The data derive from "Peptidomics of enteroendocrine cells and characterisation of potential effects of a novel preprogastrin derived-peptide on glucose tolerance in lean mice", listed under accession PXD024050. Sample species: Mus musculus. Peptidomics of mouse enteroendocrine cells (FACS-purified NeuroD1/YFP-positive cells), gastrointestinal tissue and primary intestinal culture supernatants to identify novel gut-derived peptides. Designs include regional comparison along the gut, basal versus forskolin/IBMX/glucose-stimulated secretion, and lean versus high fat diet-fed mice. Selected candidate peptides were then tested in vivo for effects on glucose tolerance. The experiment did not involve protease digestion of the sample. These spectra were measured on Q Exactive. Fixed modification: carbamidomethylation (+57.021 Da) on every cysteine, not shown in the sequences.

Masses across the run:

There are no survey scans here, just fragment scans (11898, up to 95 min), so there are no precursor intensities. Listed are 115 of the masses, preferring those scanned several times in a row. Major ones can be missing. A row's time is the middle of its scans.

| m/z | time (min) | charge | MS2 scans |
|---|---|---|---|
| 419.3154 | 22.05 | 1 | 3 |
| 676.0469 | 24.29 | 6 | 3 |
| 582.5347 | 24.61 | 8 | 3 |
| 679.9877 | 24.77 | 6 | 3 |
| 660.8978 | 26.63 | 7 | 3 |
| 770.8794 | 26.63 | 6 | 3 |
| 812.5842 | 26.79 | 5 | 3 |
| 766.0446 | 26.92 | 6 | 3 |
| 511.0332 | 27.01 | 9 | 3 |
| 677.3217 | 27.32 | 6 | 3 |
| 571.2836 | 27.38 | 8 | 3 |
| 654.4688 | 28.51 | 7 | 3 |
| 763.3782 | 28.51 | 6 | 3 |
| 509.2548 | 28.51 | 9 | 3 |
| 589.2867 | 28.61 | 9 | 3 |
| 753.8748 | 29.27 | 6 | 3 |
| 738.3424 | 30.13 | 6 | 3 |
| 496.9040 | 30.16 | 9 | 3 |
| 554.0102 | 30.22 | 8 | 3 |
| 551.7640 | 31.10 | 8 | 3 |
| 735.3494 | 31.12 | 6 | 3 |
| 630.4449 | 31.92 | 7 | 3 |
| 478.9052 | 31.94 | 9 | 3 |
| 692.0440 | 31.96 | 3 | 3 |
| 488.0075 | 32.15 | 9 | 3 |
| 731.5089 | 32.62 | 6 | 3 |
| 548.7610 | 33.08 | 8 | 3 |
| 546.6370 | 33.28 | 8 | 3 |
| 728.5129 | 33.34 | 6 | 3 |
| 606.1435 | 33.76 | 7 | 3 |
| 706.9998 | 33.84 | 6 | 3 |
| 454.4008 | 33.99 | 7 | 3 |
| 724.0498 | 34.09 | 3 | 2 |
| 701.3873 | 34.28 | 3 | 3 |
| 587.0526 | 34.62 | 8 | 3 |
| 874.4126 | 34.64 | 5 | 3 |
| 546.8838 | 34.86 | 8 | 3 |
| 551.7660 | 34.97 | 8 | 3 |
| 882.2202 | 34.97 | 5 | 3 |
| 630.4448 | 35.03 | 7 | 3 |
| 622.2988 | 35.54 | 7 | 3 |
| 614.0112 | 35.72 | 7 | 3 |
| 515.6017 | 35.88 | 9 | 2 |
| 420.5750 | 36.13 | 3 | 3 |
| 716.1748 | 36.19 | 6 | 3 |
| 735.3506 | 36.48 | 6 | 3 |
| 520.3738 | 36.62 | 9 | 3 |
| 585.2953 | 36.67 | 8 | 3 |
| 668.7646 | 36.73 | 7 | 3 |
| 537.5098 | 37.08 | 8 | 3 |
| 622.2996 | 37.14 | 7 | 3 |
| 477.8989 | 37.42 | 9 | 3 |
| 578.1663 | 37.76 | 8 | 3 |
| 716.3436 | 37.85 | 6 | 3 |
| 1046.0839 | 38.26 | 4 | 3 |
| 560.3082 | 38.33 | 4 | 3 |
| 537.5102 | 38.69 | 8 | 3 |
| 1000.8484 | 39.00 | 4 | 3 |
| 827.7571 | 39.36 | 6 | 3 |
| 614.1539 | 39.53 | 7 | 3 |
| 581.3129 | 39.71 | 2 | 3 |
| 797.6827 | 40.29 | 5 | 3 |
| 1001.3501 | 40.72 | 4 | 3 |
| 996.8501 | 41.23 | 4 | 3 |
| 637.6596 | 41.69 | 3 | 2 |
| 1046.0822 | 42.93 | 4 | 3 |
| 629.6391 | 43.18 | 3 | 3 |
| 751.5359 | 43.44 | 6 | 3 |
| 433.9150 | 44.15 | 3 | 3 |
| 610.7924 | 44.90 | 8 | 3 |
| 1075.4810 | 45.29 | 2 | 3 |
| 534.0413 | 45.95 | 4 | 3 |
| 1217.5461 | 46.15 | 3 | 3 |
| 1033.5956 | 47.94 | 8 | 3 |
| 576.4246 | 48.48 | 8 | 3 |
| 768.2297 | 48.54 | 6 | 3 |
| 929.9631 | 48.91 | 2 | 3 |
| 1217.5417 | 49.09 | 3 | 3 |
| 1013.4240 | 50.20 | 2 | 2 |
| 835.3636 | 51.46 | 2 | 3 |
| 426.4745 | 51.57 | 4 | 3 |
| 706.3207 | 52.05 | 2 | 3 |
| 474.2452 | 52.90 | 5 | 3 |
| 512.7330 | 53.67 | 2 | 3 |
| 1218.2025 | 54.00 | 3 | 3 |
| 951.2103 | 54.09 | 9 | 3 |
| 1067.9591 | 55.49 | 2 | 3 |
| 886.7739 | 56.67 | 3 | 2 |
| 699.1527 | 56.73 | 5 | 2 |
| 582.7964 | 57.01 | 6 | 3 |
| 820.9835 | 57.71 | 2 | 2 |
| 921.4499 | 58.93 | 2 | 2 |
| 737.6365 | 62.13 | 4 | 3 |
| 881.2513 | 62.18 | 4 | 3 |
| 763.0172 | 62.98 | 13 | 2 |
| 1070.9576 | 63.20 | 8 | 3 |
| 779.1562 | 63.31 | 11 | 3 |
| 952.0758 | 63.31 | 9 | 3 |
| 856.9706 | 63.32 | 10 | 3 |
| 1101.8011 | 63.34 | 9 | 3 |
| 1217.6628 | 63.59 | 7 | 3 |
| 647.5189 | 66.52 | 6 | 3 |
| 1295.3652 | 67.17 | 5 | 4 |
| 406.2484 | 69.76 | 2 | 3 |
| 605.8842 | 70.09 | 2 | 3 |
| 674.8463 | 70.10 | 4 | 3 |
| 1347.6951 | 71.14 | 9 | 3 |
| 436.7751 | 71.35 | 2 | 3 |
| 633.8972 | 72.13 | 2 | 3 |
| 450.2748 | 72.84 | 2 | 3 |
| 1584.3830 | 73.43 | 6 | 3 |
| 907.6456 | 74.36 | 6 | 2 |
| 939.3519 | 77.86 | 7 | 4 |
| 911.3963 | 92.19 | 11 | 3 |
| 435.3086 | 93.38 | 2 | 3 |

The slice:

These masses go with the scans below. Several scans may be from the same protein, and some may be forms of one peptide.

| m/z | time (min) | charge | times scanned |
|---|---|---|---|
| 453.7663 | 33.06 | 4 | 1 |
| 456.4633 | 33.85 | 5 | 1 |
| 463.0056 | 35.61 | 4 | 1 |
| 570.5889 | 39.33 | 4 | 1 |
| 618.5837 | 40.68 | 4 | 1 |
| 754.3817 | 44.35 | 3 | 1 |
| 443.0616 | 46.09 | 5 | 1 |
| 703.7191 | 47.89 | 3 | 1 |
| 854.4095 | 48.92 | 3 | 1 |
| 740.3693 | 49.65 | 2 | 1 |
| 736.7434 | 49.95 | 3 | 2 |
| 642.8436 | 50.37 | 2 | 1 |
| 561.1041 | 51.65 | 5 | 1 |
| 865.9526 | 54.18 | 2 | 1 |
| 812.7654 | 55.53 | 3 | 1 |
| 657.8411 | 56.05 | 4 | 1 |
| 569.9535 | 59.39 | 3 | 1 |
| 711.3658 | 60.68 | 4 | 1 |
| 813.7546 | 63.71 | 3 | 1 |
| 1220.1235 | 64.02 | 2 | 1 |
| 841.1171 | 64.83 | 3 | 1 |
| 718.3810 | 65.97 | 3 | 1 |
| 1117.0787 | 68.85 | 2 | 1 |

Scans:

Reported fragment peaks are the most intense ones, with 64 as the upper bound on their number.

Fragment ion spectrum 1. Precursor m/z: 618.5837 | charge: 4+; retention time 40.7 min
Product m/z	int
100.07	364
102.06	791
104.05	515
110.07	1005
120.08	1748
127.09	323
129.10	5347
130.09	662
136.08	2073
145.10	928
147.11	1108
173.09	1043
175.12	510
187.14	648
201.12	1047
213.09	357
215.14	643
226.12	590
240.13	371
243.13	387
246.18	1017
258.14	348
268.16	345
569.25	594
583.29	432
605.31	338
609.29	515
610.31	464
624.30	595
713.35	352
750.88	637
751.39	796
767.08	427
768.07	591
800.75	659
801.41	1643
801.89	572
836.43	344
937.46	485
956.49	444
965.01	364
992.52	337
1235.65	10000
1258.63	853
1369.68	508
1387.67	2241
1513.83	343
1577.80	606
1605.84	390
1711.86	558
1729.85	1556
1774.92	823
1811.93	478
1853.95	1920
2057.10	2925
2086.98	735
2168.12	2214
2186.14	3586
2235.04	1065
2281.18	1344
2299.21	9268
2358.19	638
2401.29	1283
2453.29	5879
Peptide call: ATLEKAKQTLENERGELANEVK
Confidence: 99%
From: Myosin-9 (Myh9, Q8VDD5)
Fragment assignments:
102.06 imm(E)
129.10 y1-18
130.09 y1-17
145.10 a2
147.11 y1
173.09 b2
187.14 internal TL-28
215.14 internal TL
240.13 internal EK-18
243.13 internal LE
246.18 y2
258.14 internal EK
268.16 b3-18
750.88 y13^2+
767.08 y20^3+
800.75 y21^3+
801.41 y14^2+
956.49 b17^2+
965.01 y17^2+
1258.63 y11
1369.68 y12-18
1387.67 y12
1711.86 y15-18
1729.85 y15
2057.10 y18
2168.12 y19-18
2186.14 y19
2281.18 y20-18
2299.21 y20

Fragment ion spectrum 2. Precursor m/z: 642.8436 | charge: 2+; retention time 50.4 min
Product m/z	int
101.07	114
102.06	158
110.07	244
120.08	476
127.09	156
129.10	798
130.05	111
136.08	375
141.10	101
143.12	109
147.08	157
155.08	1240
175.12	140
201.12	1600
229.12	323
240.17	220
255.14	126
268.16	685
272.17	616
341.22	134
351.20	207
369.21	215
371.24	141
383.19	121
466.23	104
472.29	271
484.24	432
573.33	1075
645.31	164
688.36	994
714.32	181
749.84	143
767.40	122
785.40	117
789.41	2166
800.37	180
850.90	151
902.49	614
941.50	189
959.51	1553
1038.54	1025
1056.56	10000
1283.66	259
Peptide call: DIPGLTDTTVPR
Confidence: 99%
From: Small ribosomal subunit protein eS6 (Rps6, P62754)
Fragment assignments:
127.09 internal PG-28
155.08 internal PG
175.12 y1
201.12 a2
229.12 b2
255.14 y2-17
268.16 internal IPG
272.17 y2
369.21 internal PGLT
371.24 y3
383.19 b4
472.29 y4
484.24 internal PGLTD
573.33 y5
688.36 y6
789.41 y7
902.49 y8
941.50 y9-18
959.51 y9
1056.56 y10

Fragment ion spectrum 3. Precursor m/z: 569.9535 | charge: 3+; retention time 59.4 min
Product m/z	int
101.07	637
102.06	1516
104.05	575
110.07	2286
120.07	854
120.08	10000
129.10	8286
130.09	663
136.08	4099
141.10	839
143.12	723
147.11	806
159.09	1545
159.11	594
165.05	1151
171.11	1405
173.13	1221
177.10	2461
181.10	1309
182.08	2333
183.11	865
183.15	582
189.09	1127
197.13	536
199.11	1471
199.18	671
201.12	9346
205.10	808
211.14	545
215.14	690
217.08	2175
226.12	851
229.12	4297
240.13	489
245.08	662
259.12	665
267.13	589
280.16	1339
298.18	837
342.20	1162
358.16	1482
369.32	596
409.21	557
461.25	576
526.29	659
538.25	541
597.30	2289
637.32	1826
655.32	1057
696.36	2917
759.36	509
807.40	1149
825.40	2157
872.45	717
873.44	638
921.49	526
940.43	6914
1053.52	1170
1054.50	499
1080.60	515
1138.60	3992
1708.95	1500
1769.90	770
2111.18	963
Peptide call: DLEPTVIDEVRTGTY
Confidence: 99%
From: Tubulin alpha-1A chain (Tuba1a, P68369) (or a close relative)
Fragment assignments:
102.06 imm(E)
136.08 imm(Y)
182.08 y1
201.12 a2
229.12 b2
280.16 internal PTV-18
298.18 internal PTV
358.16 b3
526.29 internal PTVID
538.25 b5-18
597.30 y5
637.32 b6-18
655.32 b6
696.36 y6
807.40 y7-18
825.40 y7
940.43 y8
1053.52 y9

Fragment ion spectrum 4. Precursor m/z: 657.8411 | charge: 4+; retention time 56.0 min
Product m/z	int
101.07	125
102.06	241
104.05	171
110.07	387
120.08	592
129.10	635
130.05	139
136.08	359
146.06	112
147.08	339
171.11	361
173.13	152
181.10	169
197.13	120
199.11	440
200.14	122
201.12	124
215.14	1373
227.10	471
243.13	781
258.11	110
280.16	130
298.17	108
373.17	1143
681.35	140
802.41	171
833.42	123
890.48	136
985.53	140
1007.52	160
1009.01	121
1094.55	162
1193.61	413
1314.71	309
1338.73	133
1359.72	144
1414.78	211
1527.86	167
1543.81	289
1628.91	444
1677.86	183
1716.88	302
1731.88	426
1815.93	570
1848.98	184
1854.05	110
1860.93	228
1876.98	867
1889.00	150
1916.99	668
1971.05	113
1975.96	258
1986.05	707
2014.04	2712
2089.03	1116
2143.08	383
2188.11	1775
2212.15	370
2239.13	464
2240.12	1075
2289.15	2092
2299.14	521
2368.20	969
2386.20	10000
Peptide call: LEPTVIDEVRTGTYRQLFHPEQ
Confidence: 90%
From: Tubulin alpha-1A chain (Tuba1a, P68369) (or a close relative)
Fragment assignments:
101.07 imm(Q)
102.06 imm(E)
110.07 imm(H)
120.08 imm(F)
130.05 y1-17
136.08 imm(Y)
147.08 y1
171.11 internal PT-28
173.13 internal TV-28
181.10 internal PT-18
199.11 internal PT
201.12 internal TV
215.14 a2
227.10 internal EP
243.13 b2
258.11 y2-18
280.16 internal PTV-18
298.17 internal PTV
373.17 y3
1094.55 y18^2+
1193.61 y20^2+
1731.88 y14
1860.93 y15
1975.96 y16
2089.03 y17
2188.11 y18
2239.13 b19-17
2240.12 b19-17 M+1
2289.15 y19
2368.20 y20-18
2386.20 y20

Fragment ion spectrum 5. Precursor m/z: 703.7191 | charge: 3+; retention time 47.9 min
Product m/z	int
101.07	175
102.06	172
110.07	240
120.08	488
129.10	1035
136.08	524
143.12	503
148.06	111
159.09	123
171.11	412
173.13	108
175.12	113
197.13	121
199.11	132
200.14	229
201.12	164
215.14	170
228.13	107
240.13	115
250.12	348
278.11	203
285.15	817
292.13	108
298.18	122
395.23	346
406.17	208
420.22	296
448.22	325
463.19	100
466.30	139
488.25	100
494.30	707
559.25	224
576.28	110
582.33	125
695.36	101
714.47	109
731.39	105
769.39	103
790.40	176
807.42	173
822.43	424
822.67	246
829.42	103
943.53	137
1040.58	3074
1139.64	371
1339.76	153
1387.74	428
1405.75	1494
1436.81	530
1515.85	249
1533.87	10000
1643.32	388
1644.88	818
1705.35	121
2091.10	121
Peptide call: GINYQPPTVVPGGDLAKVQR
Confidence: 99%
From: Tubulin alpha-1A chain (Tuba1a, P68369) (or a close relative)
Fragment assignments:
136.08 imm(Y)
143.12 a2
171.11 b2
173.13 internal TV-28
175.12 y1
197.13 internal VP
199.11 internal PT
200.14 internal AK
201.12 internal TV
228.13 internal IN
250.12 internal NY-28
278.11 internal NY
285.15 b3
292.13 internal YQ
298.18 internal PTV
395.23 internal PPTV
406.17 internal NYQ
420.22 a4
448.22 b4
494.30 internal PPTVV
559.25 b5-17
576.28 b5
714.47 y6
943.53 y9
1040.58 y10
1139.64 y11
1339.76 y13
1436.81 y14
1515.85 y15-18
1533.87 y15
1644.88 y16-17

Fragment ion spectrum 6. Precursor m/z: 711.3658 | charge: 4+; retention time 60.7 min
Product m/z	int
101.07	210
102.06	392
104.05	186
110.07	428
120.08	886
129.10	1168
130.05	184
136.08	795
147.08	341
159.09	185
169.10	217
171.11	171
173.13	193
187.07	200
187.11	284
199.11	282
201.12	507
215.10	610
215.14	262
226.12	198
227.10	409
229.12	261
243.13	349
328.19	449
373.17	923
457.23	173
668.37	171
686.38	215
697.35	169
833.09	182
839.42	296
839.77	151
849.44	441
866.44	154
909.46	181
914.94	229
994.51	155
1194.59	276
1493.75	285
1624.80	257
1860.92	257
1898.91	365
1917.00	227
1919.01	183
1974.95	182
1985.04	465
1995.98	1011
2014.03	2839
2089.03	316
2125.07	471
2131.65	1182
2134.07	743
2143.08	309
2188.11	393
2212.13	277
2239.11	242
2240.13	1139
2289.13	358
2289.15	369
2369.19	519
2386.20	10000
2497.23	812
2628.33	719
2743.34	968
Compared with scan 4, the neutral mass is about 214.10 Da heavier. The peaks in common include that scan's y1, y3, y15, y17, y18, y19 and y20. Shifted by that mass: that scan's b2 to 457.23 (b4 here).
Peptide call: VDLEPTVIDEVRTGTYRQLFHPEQ
Confidence: 90%
From: Tubulin alpha-1A chain (Tuba1a, P68369) (or a close relative)
Fragment assignments:
101.07 imm(Q)
102.06 imm(E)
110.07 imm(H)
120.08 imm(F)
130.05 y1-17
136.08 imm(Y)
147.08 y1
171.11 internal PT-28
173.13 internal TV-28
187.11 a2
199.11 internal PT
201.12 internal TV
215.10 b2
215.14 internal LE-28
227.10 internal EP
229.12 internal DL
243.13 internal LE
328.19 b3
373.17 y3
457.23 b4
1860.92 y15
2089.03 y17
2188.11 y18
2289.15 y19
2369.19 y20-17
2386.20 y20
2497.23 y21-18
2628.33 y22
2743.34 y23

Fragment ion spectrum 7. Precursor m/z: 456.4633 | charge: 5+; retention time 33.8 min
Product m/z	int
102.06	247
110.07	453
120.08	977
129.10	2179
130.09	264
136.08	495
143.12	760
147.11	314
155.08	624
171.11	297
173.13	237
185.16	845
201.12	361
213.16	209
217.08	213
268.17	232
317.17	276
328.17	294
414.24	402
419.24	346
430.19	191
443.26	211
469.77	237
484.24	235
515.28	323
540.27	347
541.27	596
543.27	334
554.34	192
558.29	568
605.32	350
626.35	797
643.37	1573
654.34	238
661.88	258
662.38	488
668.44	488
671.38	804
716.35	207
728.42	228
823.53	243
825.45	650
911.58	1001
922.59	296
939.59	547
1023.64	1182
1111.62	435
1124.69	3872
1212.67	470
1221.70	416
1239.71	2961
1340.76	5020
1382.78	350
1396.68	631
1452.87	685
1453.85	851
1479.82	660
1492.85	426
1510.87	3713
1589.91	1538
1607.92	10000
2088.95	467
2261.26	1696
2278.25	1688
Peptide call: KGEKDIPGLTDTTVPRRLGPK
Confidence: 99%
From: Small ribosomal subunit protein eS6 (Rps6, P62754)
Fragment assignments:
102.06 imm(E)
129.10 y1-18
130.09 y1-17
143.12 internal GL-28
147.11 y1
155.08 internal PG
171.11 internal GL
173.13 internal TV-28
201.12 internal TV
217.08 internal TD
268.17 internal IPG
430.19 internal GEKD
443.26 b4
469.77 b9^2+
484.24 internal PGLTD
540.27 b5-18
541.27 b5-17
558.29 b5
654.34 b6-17
661.88 y12-18^2+
662.38 y12-17^2+
823.53 y7
825.45 b8
922.59 y8
1023.64 y9
1124.69 y10
1221.70 y11-18
1239.71 y11
1340.76 y12
1453.85 y13
1492.85 y14-18
1510.87 y14
1589.91 y15-18
1607.92 y15

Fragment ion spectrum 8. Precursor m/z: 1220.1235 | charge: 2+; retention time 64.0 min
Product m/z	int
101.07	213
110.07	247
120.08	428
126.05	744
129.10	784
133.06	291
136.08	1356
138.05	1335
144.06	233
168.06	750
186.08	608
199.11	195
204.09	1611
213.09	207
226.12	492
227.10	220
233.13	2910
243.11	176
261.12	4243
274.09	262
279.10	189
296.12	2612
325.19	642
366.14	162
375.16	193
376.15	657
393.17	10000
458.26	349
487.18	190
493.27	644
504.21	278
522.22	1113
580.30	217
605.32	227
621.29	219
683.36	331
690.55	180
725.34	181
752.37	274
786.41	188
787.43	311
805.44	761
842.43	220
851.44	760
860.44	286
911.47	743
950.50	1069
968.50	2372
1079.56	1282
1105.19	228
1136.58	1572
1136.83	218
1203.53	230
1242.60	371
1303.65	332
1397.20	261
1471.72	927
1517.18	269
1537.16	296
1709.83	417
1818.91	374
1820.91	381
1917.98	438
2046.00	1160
Peptide call: SKLEFSIYPAPQVSTAVVEPYN
Confidence: 99%
From: Tubulin alpha-1A chain (Tuba1a, P68369) (or a close relative)
Fragment assignments:
101.07 imm(Q)
120.08 imm(F)
133.06 y1
136.08 imm(Y)
199.11 b2-17
226.12 internal PQ
227.10 internal EP
233.13 internal YP-28
261.12 internal YP
279.10 y2-17
296.12 y2
325.19 internal PQV
375.16 y3-18
376.15 y3-17
393.17 y3
458.26 b4
493.27 internal PAPQV
504.21 y4-18
522.22 y4
580.30 internal PAPQVS
605.32 b5
621.29 y5
787.43 b7-18
805.44 b7
851.44 b16-18^2+
860.44 b16^2+
950.50 b8-18
968.50 b8
1136.58 b10
1303.65 y12
1471.72 y14

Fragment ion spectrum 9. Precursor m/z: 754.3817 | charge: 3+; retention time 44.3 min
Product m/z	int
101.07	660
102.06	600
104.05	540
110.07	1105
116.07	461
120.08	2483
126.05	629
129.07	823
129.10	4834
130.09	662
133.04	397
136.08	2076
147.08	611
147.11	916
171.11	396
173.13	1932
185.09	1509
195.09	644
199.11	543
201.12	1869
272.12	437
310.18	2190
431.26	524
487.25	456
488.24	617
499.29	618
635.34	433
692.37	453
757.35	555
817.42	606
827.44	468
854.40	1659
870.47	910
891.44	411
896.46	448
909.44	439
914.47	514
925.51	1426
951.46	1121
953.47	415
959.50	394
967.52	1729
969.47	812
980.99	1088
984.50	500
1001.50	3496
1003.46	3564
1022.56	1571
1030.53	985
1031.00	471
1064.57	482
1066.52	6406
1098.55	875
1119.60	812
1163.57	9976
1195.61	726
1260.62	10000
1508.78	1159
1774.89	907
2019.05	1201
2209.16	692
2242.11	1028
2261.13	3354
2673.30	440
Peptide call: (ac)-AASKVKQDMPPPGGYGPIDYK
Confidence: 99%
From: NADH dehydrogenase [ubiquinone] 1 alpha subcomplex subunit 13 (Ndufa13, Q9ERS2)
Fragment assignments:
101.07 imm(Q)
104.05 imm(M)
129.10 y1-18
130.09 y1-17
136.08 imm(Y)
147.08 y2-17^2+
147.11 y1
185.09 b2
272.12 b3
310.18 y2
499.29 b5
635.34 y5
870.47 b8
951.46 y9-18
969.47 y9
1001.50 b9
1066.52 y10
1098.55 b10
1163.57 y11
1195.61 b11
1260.62 y12
2261.13 p

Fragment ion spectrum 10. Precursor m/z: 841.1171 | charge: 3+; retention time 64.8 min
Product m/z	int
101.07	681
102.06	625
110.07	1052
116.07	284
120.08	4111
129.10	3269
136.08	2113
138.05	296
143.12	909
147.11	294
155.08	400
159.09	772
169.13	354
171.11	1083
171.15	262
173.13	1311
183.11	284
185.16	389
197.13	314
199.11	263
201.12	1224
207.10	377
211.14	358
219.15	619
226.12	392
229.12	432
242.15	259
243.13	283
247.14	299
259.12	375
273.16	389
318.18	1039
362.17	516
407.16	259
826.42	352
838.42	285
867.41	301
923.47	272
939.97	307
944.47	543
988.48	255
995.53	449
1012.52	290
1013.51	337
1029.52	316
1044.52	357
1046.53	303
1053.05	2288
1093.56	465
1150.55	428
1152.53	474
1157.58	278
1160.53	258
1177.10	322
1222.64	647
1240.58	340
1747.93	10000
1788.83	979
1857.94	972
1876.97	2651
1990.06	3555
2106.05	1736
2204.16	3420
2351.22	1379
Peptide call: AVFVDLEPTVIDEVRTGTYRQL
Confidence: 90%
From: Tubulin alpha-1A chain (Tuba1a, P68369) (or a close relative)
Fragment assignments:
101.07 imm(Q)
102.06 imm(E)
120.08 imm(F)
136.08 imm(Y)
143.12 a2
171.11 b2
173.13 internal TV-28
183.11 internal TV-18
199.11 internal PT
201.12 internal TV
219.15 internal VF-28
229.12 internal DL
242.15 y2-18
243.13 y2-17
247.14 internal VF
318.18 b3
362.17 internal FVD
995.53 y17^2+
1053.05 y18^2+
1747.93 y15
1876.97 y16
1990.06 y17
2204.16 y19
2351.22 y20

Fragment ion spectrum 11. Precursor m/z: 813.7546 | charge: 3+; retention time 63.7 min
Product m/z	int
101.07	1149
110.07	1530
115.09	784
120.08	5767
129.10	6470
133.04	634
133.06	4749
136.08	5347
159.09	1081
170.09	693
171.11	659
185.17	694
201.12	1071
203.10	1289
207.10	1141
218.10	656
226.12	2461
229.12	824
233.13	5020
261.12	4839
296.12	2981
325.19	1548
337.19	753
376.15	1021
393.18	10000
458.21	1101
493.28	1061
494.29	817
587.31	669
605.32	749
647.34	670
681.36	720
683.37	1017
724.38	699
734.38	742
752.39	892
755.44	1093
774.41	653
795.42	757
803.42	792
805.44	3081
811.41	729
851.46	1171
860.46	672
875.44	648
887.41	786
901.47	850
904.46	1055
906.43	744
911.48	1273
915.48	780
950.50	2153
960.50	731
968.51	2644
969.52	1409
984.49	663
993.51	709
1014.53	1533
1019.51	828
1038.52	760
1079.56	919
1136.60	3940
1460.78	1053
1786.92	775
The same neutral mass as scan 8, in a different charge state and at about the same time. Recurring here: that scan's b5, b7, b8, b10, b16^2+, y1, y2 and y3.
Peptide call: SKLEFSIYPAPQVSTAVVEPYN
Confidence: 98%
From: Tubulin alpha-1A chain (Tuba1a, P68369) (or a close relative)
Fragment assignments:
101.07 imm(Q)
120.08 imm(F)
133.06 y1
136.08 imm(Y)
171.11 internal AV
201.12 internal SI
226.12 internal PQ
229.12 internal VE
233.13 internal YP-28
261.12 internal YP
296.12 y2
325.19 internal PQV
376.15 y3-17
393.18 y3
493.28 internal PAPQV
605.32 b5
681.36 b12^2+
774.41 b14^2+
805.44 b7
860.46 b16^2+
901.47 b17-17^2+
950.50 b8-18
968.51 b8
1136.60 b10
1460.78 b13

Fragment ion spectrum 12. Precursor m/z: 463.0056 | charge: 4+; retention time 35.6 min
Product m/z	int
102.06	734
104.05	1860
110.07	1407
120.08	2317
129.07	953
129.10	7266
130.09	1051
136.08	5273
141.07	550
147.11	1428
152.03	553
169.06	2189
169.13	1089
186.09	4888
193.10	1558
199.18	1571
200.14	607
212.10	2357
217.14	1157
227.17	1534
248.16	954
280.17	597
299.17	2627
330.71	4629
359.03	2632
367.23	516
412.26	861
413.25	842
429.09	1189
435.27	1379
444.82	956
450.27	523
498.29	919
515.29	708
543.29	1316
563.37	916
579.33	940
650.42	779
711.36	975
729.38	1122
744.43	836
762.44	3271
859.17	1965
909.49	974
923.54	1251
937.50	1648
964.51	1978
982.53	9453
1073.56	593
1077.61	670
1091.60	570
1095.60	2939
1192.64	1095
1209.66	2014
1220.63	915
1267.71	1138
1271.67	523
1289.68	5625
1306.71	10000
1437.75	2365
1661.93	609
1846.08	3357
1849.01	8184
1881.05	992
Peptide call: GQILMPNIGYGSNKKTK
Confidence: 99%
From: Large ribosomal subunit protein eL32 (Rpl32, P62911)
Fragment assignments:
104.05 imm(M)
129.10 y1-18
130.09 y1-17
136.08 imm(Y)
147.11 y1
169.06 b2-17
186.09 b2
199.18 internal IL-28
212.10 internal PN
227.17 internal IL
248.16 y2
299.17 b3
412.26 b4
543.29 b5
744.43 y7-18
762.44 y7
964.51 y9-18
982.53 y9
1077.61 y10-18
1095.60 y10
1192.64 y11-17
1209.66 y11
1289.68 y12-17
1306.71 y12
1437.75 y13

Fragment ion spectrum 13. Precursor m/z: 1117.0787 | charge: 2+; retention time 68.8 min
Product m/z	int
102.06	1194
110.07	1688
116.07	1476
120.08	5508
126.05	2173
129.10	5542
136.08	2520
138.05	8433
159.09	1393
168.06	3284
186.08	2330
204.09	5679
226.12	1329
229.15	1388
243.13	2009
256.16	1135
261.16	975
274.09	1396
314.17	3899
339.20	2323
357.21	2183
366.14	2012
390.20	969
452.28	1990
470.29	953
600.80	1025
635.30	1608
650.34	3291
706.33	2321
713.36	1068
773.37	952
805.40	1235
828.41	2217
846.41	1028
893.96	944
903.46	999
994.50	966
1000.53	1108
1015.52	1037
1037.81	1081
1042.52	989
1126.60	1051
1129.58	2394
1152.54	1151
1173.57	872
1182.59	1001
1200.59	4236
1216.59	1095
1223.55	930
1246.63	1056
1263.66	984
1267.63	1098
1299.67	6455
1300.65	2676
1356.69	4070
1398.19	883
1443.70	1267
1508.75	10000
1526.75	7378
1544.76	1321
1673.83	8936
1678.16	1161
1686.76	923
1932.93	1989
Peptide call: AALTIDEKGTEAVGSTFLEAIP
Confidence: 99%
From: Alpha-1-antiproteinase (SERPINA1, P34955, Bos taurus), a common contaminant
Fragment assignments:
102.06 imm(E)
116.07 y1
120.08 imm(F)
229.15 y2
243.13 internal LE
256.16 b3
261.16 internal FL
314.17 internal LEA
339.20 b4-18
357.21 b4
390.20 internal FLE
452.28 b5-18
470.29 b5
600.80 b12^2+
650.34 b13^2+
713.36 b15-18^2+
846.41 b17^2+
893.96 b18-18^2+
994.50 b20-17^2+
1000.53 b10
1015.52 y10-18
1129.58 b11
1182.59 b12-18
1200.59 b12
1299.67 b13
1356.69 b14
1443.70 b15
1526.75 b16-18
1544.76 b16
1673.83 b17-18

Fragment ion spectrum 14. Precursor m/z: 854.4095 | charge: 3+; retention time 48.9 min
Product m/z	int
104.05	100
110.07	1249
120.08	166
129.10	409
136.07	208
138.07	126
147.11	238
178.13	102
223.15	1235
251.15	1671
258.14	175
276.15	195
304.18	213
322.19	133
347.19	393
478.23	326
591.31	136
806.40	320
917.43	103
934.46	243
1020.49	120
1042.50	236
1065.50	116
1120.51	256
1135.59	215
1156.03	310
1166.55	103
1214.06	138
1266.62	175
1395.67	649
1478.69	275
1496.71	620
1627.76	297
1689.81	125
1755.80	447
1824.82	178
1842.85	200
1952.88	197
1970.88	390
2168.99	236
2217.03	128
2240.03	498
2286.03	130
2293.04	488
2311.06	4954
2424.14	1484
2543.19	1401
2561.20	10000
Peptide call: HLAAENRLTEMETMQSQLMAEK
Confidence: 99%
From: Myosin-9 (Myh9, Q8VDD5)
Fragment assignments:
104.05 imm(M)
110.07 imm(H)
129.10 y1-18
147.11 y1
223.15 a2
251.15 b2
258.14 y2-18
276.15 y2
304.18 b3-18
322.19 b3
347.19 y3
478.23 y4
591.31 y5
806.40 y7
917.43 y8-17
934.46 y8
1020.49 y17^2+
1042.50 b18^2+
1065.50 y9
1120.51 y19^2+
1135.59 b10
1156.03 y20^2+
1166.55 y10
1266.62 b11
1395.67 b12
1478.69 b13-18
1496.71 b13
1627.76 b14
1755.80 b15
1824.82 b16-18
1842.85 b16
1952.88 b17-18
1970.88 b17
2168.99 y18
2240.03 y19
2286.03 b20
2293.04 y20-18
2311.06 y20
2424.14 y21
2561.20 p

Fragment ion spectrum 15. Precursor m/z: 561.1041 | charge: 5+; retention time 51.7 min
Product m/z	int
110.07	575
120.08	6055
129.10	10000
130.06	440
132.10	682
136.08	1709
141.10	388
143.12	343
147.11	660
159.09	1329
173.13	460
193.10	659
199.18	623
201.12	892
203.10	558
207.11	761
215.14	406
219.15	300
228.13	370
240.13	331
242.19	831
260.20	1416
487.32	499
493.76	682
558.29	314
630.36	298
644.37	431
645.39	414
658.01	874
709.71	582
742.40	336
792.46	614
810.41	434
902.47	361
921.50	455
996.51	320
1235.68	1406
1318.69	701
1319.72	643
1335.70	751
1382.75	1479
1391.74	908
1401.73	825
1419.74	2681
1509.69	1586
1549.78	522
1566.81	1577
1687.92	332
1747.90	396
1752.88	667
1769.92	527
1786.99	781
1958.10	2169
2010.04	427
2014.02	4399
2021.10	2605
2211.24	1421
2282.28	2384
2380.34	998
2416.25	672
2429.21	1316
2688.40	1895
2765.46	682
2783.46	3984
Peptide call: IKKIADEKYNDTFWKEFGTNIKL
Confidence: 99%
From: Endoplasmin (Hsp90b1, P08113)
Fragment assignments:
120.08 imm(F)
132.10 y1
136.08 imm(Y)
159.09 imm(W)
242.19 b2
260.20 y2
487.32 y4
645.39 y6
742.40 y12^2+
792.46 y7
810.41 b20^3+
921.50 y8
996.51 b16-18^2+
1235.68 y10
1318.69 b11
1335.70 b22^2+
1382.75 y11
1391.74 a12
1401.73 b12-18
1419.74 b12
1549.78 b13-17
1566.81 b13
1752.88 b14
2010.04 b16
2429.21 b20
2688.40 y22

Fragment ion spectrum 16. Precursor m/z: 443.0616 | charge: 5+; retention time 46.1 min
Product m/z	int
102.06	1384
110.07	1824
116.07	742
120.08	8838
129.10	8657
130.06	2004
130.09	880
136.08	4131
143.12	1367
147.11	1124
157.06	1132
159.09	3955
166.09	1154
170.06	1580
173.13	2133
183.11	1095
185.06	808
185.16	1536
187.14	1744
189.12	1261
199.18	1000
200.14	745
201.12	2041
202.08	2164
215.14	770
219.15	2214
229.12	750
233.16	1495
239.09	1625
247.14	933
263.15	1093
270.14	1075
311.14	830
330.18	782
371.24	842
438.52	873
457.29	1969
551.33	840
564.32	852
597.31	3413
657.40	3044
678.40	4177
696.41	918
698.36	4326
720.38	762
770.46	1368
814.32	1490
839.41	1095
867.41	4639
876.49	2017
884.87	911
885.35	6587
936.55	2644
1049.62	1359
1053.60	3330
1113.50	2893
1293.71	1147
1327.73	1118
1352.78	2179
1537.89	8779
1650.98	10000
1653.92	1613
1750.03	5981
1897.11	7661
Peptide call: SNIFVIGKGNKPWISLPRGK
Confidence: 99%
From: Small ribosomal subunit protein eS4 (Rps4x, P62702)
Fragment assignments:
120.08 imm(F)
129.10 y1-18
130.09 y1-17
147.11 y1
159.09 imm(W)
185.06 b2-17
202.08 b2
457.29 y4
657.40 y6
1053.60 y9
1352.78 y12
1537.89 y14
1650.98 y15
1750.03 y16
1897.11 y17

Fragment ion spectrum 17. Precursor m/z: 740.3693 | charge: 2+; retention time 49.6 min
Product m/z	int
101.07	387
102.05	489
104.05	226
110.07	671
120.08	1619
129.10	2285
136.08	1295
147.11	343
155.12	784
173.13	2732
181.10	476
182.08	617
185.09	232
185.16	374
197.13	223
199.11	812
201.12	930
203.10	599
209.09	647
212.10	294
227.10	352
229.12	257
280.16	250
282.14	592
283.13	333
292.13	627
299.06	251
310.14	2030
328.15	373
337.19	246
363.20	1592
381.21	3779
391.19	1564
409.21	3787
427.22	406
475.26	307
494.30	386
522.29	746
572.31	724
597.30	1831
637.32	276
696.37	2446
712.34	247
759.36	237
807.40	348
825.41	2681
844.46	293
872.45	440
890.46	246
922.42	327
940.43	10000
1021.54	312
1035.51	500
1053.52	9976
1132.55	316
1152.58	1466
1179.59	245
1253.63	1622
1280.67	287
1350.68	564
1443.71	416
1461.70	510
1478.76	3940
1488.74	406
Relative to scan 3, the neutral mass is about 228.11 Da lighter. Shared peaks include that scan's y1, y5, y6, y7, y8 and y9. Shifted by that mass: scan 3's b6 to 427.22 (b4 here).
Peptide call: EPTVIDEVRTGTY
Confidence: 99%
From: Tubulin alpha-1A chain (Tuba1a, P68369) (or a close relative)
Fragment assignments:
102.05 a1
136.08 imm(Y)
173.13 internal TV-28
182.08 y1
199.11 a2
201.12 internal TV
209.09 b2-18
227.10 b2
229.12 internal ID
283.13 y2
310.14 b3-18
328.15 b3
409.21 b4-18
427.22 b4
522.29 b5-18
597.30 y5
637.32 b6-18
696.37 y6
807.40 y7-18
825.41 y7
922.42 y8-18
940.43 y8
1021.54 b9-18
1035.51 y9-18
1053.52 y9
1152.58 y10
1179.59 b11-18
1253.63 y11
1350.68 y12

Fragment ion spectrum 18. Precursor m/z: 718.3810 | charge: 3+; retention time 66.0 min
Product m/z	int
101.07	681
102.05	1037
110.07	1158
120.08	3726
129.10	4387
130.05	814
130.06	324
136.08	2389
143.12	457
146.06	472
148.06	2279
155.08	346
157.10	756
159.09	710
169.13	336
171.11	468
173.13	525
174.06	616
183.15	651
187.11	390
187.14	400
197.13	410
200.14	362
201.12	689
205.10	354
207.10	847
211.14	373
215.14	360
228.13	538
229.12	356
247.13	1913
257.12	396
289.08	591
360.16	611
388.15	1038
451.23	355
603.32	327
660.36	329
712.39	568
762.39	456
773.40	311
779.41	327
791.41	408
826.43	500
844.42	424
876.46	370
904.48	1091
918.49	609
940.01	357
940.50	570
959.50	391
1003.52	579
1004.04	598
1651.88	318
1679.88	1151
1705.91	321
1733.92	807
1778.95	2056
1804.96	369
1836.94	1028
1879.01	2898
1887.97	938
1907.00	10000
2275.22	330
Peptide call: (ac)-MDVFKKGFSIAKEGVVGAVE
Confidence: 99%
From: Gamma-synuclein (Sncg, Q9Z0F7)
Fragment assignments:
102.05 imm(E)
120.08 imm(F)
129.10 internal GV-28
130.05 y1-18
143.12 internal AV-28
146.06 a1
148.06 y1
157.10 internal GV
171.11 internal AV
173.13 internal SI-28
174.06 b1
200.14 internal AK
201.12 internal SI
228.13 internal VGA
229.12 y2-18
247.13 y2
289.08 b2
360.16 a3
388.15 b3
762.39 b13^2+
773.40 b6-18
791.41 b6
918.49 b17^2+
940.50 y10-18
1651.88 a15
1679.88 b15
1778.95 b16
1879.01 a18
1907.00 b18

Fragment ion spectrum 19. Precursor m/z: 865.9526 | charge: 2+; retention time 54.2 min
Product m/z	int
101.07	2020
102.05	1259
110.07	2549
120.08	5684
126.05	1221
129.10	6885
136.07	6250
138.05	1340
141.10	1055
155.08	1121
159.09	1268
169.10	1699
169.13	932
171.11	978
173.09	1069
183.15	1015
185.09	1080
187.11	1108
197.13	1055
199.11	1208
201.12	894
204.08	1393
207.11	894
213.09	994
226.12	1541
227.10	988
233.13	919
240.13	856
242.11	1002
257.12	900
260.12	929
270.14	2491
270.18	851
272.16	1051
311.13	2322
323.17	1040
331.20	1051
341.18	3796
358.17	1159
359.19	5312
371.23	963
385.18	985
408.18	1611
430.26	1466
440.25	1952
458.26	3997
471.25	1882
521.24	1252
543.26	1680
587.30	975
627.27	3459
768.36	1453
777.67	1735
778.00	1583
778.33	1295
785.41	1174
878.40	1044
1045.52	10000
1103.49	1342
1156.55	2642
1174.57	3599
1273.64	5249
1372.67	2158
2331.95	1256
Peptide call: VSTAVVEPYNSILTTH
Confidence: 99%
From: Tubulin alpha-1A chain (Tuba1a, P68369) (or a close relative)
Fragment assignments:
102.05 imm(E)
110.07 imm(H)
136.07 imm(Y)
155.08 internal TA-18
169.10 b2-18
171.11 internal AV
173.09 internal TA
187.11 b2
199.11 internal EP-28
201.12 internal SI
227.10 internal EP
242.11 internal STA-18
257.12 y2
260.12 internal STA
270.14 b3-18
270.18 internal AVV
272.16 internal TAV
331.20 a4
341.18 b4-18
358.17 y3
359.19 b4
371.23 internal TAVV
430.26 a5
440.25 b5-18
458.26 b5
471.25 y4
785.41 y7
1045.52 y9
1156.55 y10-18
1174.57 y10
1273.64 y11

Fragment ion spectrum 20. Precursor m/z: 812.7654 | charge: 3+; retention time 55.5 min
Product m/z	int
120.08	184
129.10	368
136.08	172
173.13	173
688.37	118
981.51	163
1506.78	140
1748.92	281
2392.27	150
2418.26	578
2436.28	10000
Peptide call: RAVFVDLEPTVIDEVRTGTYR
Confidence: 60%
From: Tubulin alpha-1A chain (Tuba1a, P68369) (or a close relative), if the peptide is right
Fragment assignments:
120.08 imm(F)
136.08 imm(Y)
688.37 b6
981.51 y8
1506.78 y13
1748.92 y15
2436.28 p

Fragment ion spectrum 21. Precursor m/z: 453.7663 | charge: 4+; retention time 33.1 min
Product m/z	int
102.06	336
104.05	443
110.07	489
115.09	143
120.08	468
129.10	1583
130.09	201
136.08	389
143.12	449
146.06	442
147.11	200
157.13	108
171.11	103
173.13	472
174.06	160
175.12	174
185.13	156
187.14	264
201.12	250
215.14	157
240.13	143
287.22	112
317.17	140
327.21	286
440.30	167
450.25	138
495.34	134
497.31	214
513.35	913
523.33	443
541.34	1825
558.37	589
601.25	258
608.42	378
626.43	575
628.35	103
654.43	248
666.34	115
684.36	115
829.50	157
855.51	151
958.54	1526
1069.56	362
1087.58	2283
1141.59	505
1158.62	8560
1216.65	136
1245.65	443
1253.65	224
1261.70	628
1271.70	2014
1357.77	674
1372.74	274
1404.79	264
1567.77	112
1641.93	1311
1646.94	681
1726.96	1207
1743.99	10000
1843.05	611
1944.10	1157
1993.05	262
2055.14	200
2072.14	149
Peptide call: GIRLTIAEERDKRLAA
Confidence: 99%
From: Small ribosomal subunit protein eS4 (Rps4x, P62702)
Fragment assignments:
102.06 imm(E)
143.12 a2
157.13 internal IA-28
171.11 b2
185.13 internal IA
187.14 internal LT-28
215.14 internal LT
327.21 b3
440.30 b4
513.35 a5
523.33 b5-18
541.34 b5
558.37 y5
626.43 a6
654.43 b6
829.50 y7
958.54 y8
1069.56 y9-18
1087.58 y9
1141.59 y10-17
1158.62 y10
1271.70 y11
1372.74 y12
1641.93 y14

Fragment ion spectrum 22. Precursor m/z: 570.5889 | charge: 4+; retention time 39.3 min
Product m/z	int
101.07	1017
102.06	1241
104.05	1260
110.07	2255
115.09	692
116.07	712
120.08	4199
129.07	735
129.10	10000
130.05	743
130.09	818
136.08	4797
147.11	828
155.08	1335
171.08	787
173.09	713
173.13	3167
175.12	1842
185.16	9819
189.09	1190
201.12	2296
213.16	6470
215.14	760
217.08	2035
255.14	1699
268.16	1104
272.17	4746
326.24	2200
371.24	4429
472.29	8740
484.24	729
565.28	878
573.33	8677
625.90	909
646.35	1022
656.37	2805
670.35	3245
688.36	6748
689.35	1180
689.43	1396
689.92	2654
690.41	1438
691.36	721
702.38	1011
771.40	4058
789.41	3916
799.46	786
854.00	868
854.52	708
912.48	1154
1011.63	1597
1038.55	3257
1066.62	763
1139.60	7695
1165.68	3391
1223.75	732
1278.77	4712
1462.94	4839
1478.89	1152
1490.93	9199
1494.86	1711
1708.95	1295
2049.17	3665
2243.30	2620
Compared with scan 2, the neutral mass is about 994.65 Da heavier. Shared peaks include scan 2's y1, y2, y3, y4, y5, y6 and y7.
Peptide call: LVIVKKGEKDIPGLTDTTVPR
Confidence: 99%
From: Small ribosomal subunit protein eS6 (Rps6, P62754)
Fragment assignments:
102.06 imm(E)
155.08 internal PG
173.13 internal TV-28
175.12 y1
185.16 a2
189.09 internal TD-28
201.12 internal TV
213.16 b2
215.14 internal LT
217.08 internal TD
255.14 y2-17
268.16 internal IPG
272.17 y2
326.24 b3
371.24 y3
472.29 y4
484.24 internal PGLTD
573.33 y5
670.35 y6-18
688.36 y6
689.43 b13^2+
789.41 y7
854.00 b16^2+
1038.55 y10-18
1462.94 a14
1490.93 b14
2049.17 y19-18

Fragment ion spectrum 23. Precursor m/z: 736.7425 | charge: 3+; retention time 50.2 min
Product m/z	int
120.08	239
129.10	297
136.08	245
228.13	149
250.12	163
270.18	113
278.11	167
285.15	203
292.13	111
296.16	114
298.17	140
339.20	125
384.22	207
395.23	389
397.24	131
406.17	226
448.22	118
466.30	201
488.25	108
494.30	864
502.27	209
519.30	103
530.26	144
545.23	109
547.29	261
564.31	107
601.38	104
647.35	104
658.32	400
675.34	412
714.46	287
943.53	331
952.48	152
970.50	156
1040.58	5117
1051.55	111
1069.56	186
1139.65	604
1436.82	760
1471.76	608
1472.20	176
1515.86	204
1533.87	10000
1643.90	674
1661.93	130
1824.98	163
Relative to scan 5, the neutral mass is about 99.07 Da heavier. Recurring here: scan 5's y6, y9, y10, y11, y14 and y15. Moved by the same mass: that scan's b2 to 270.18 (b3 here), b3 to 384.22 (b4 here), b4 to 547.29 (b5 here), b5 to 675.34 (b6 here).
Peptide call: VGINYQPPTVVPGGDLAKVQR
Confidence: 99%
From: Tubulin alpha-1A chain (Tuba1a, P68369) (or a close relative)
Fragment assignments:
129.10 a2
136.08 imm(Y)
228.13 internal IN
250.12 internal NY-28
270.18 b3
278.11 internal NY
285.15 internal GIN
292.13 internal YQ
296.16 internal PPT
298.17 internal PTV
384.22 b4
395.23 internal PPTV
397.24 internal PTVV
406.17 internal NYQ
448.22 internal GINY
494.30 internal PPTVV
530.26 b5-17
547.29 b5
601.38 y5
647.35 a6
658.32 b6-17
675.34 b6
714.46 y6
943.53 y9
952.48 b9-18
970.50 b9
1040.58 y10
1051.55 b10-18
1069.56 b10
1139.65 y11
1436.82 y14
1515.86 y15-18
1533.87 y15
1643.90 y16-18
1661.93 y16
1824.98 y17

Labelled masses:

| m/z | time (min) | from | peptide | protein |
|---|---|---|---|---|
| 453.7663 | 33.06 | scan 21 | GIRLTIAEERDKRLAA | Rps4x |
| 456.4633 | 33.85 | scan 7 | KGEKDIPGLTDTTVPRRLGPK | Rps6 |
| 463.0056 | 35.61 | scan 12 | GQILMPNIGYGSNKKTK | Rpl32 |
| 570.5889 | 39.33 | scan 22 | LVIVKKGEKDIPGLTDTTVPR | Rps6 |
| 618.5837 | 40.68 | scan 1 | ATLEKAKQTLENERGELANEVK | Myh9 |
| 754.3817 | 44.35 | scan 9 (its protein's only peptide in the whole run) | (ac)-AASKVKQDMPPPGGYGPIDYK | Ndufa13 (rests on one peptide) |
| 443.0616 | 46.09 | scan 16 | SNIFVIGKGNKPWISLPRGK | Rps4x |
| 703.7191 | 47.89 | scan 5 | GINYQPPTVVPGGDLAKVQR | Tuba1a (or a close relative) |
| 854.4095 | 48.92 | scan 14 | HLAAENRLTEMETMQSQLMAEK | Myh9 |
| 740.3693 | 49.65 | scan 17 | EPTVIDEVRTGTY | Tuba1a (or a close relative) |
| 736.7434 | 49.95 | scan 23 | VGINYQPPTVVPGGDLAKVQR | Tuba1a (or a close relative) |
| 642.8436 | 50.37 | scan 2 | DIPGLTDTTVPR | Rps6 |
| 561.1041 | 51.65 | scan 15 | IKKIADEKYNDTFWKEFGTNIKL | Hsp90b1 |
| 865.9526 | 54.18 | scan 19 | VSTAVVEPYNSILTTH | Tuba1a (or a close relative) |
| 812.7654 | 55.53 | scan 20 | RAVFVDLEPTVIDEVRTGTYR (uncertain) | Tuba1a (or a close relative), if the peptide is right |
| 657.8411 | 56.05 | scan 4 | LEPTVIDEVRTGTYRQLFHPEQ | Tuba1a (or a close relative) |
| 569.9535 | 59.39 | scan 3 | DLEPTVIDEVRTGTY | Tuba1a (or a close relative) |
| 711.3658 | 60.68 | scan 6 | VDLEPTVIDEVRTGTYRQLFHPEQ | Tuba1a (or a close relative) |
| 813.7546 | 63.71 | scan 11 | SKLEFSIYPAPQVSTAVVEPYN | Tuba1a (or a close relative) |
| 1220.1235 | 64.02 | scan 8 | SKLEFSIYPAPQVSTAVVEPYN | Tuba1a (or a close relative) |
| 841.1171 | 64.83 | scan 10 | AVFVDLEPTVIDEVRTGTYRQL | Tuba1a (or a close relative) |
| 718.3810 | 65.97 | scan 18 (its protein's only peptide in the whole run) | (ac)-MDVFKKGFSIAKEGVVGAVE | Sncg (rests on one peptide) |
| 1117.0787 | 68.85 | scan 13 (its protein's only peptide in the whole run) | AALTIDEKGTEAVGSTFLEAIP | SERPINA1 of Bos taurus, a contaminant (rests on one peptide) |

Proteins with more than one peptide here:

- Scans 1 and 14: 2 peptides of Myosin-9 (Myh9, Q8VDD5). These scans cover residues 861-882 and 1213-1234 of its 1960 residues.
- Scans 2, 7 and 22: 3 peptides of Small ribosomal subunit protein eS6 (Rps6, P62754). These scans cover residues 111-136 of its 249 residues.
- Scans 3, 4, 5, 6, 8, 10, 11, 17, 19 and 23: 9 peptides of Tubulin alpha-1A chain (Tuba1a, P68369). These scans cover residues 65-91, 165-192 and 353-373 of its 451 residues. Each could also come from a close relative. Scan 20 may belong here too.
- Scans 16 and 21: 2 peptides of Small ribosomal subunit protein eS4 (Rps4x, P62702). These scans cover residues 223-258 of its 263 residues.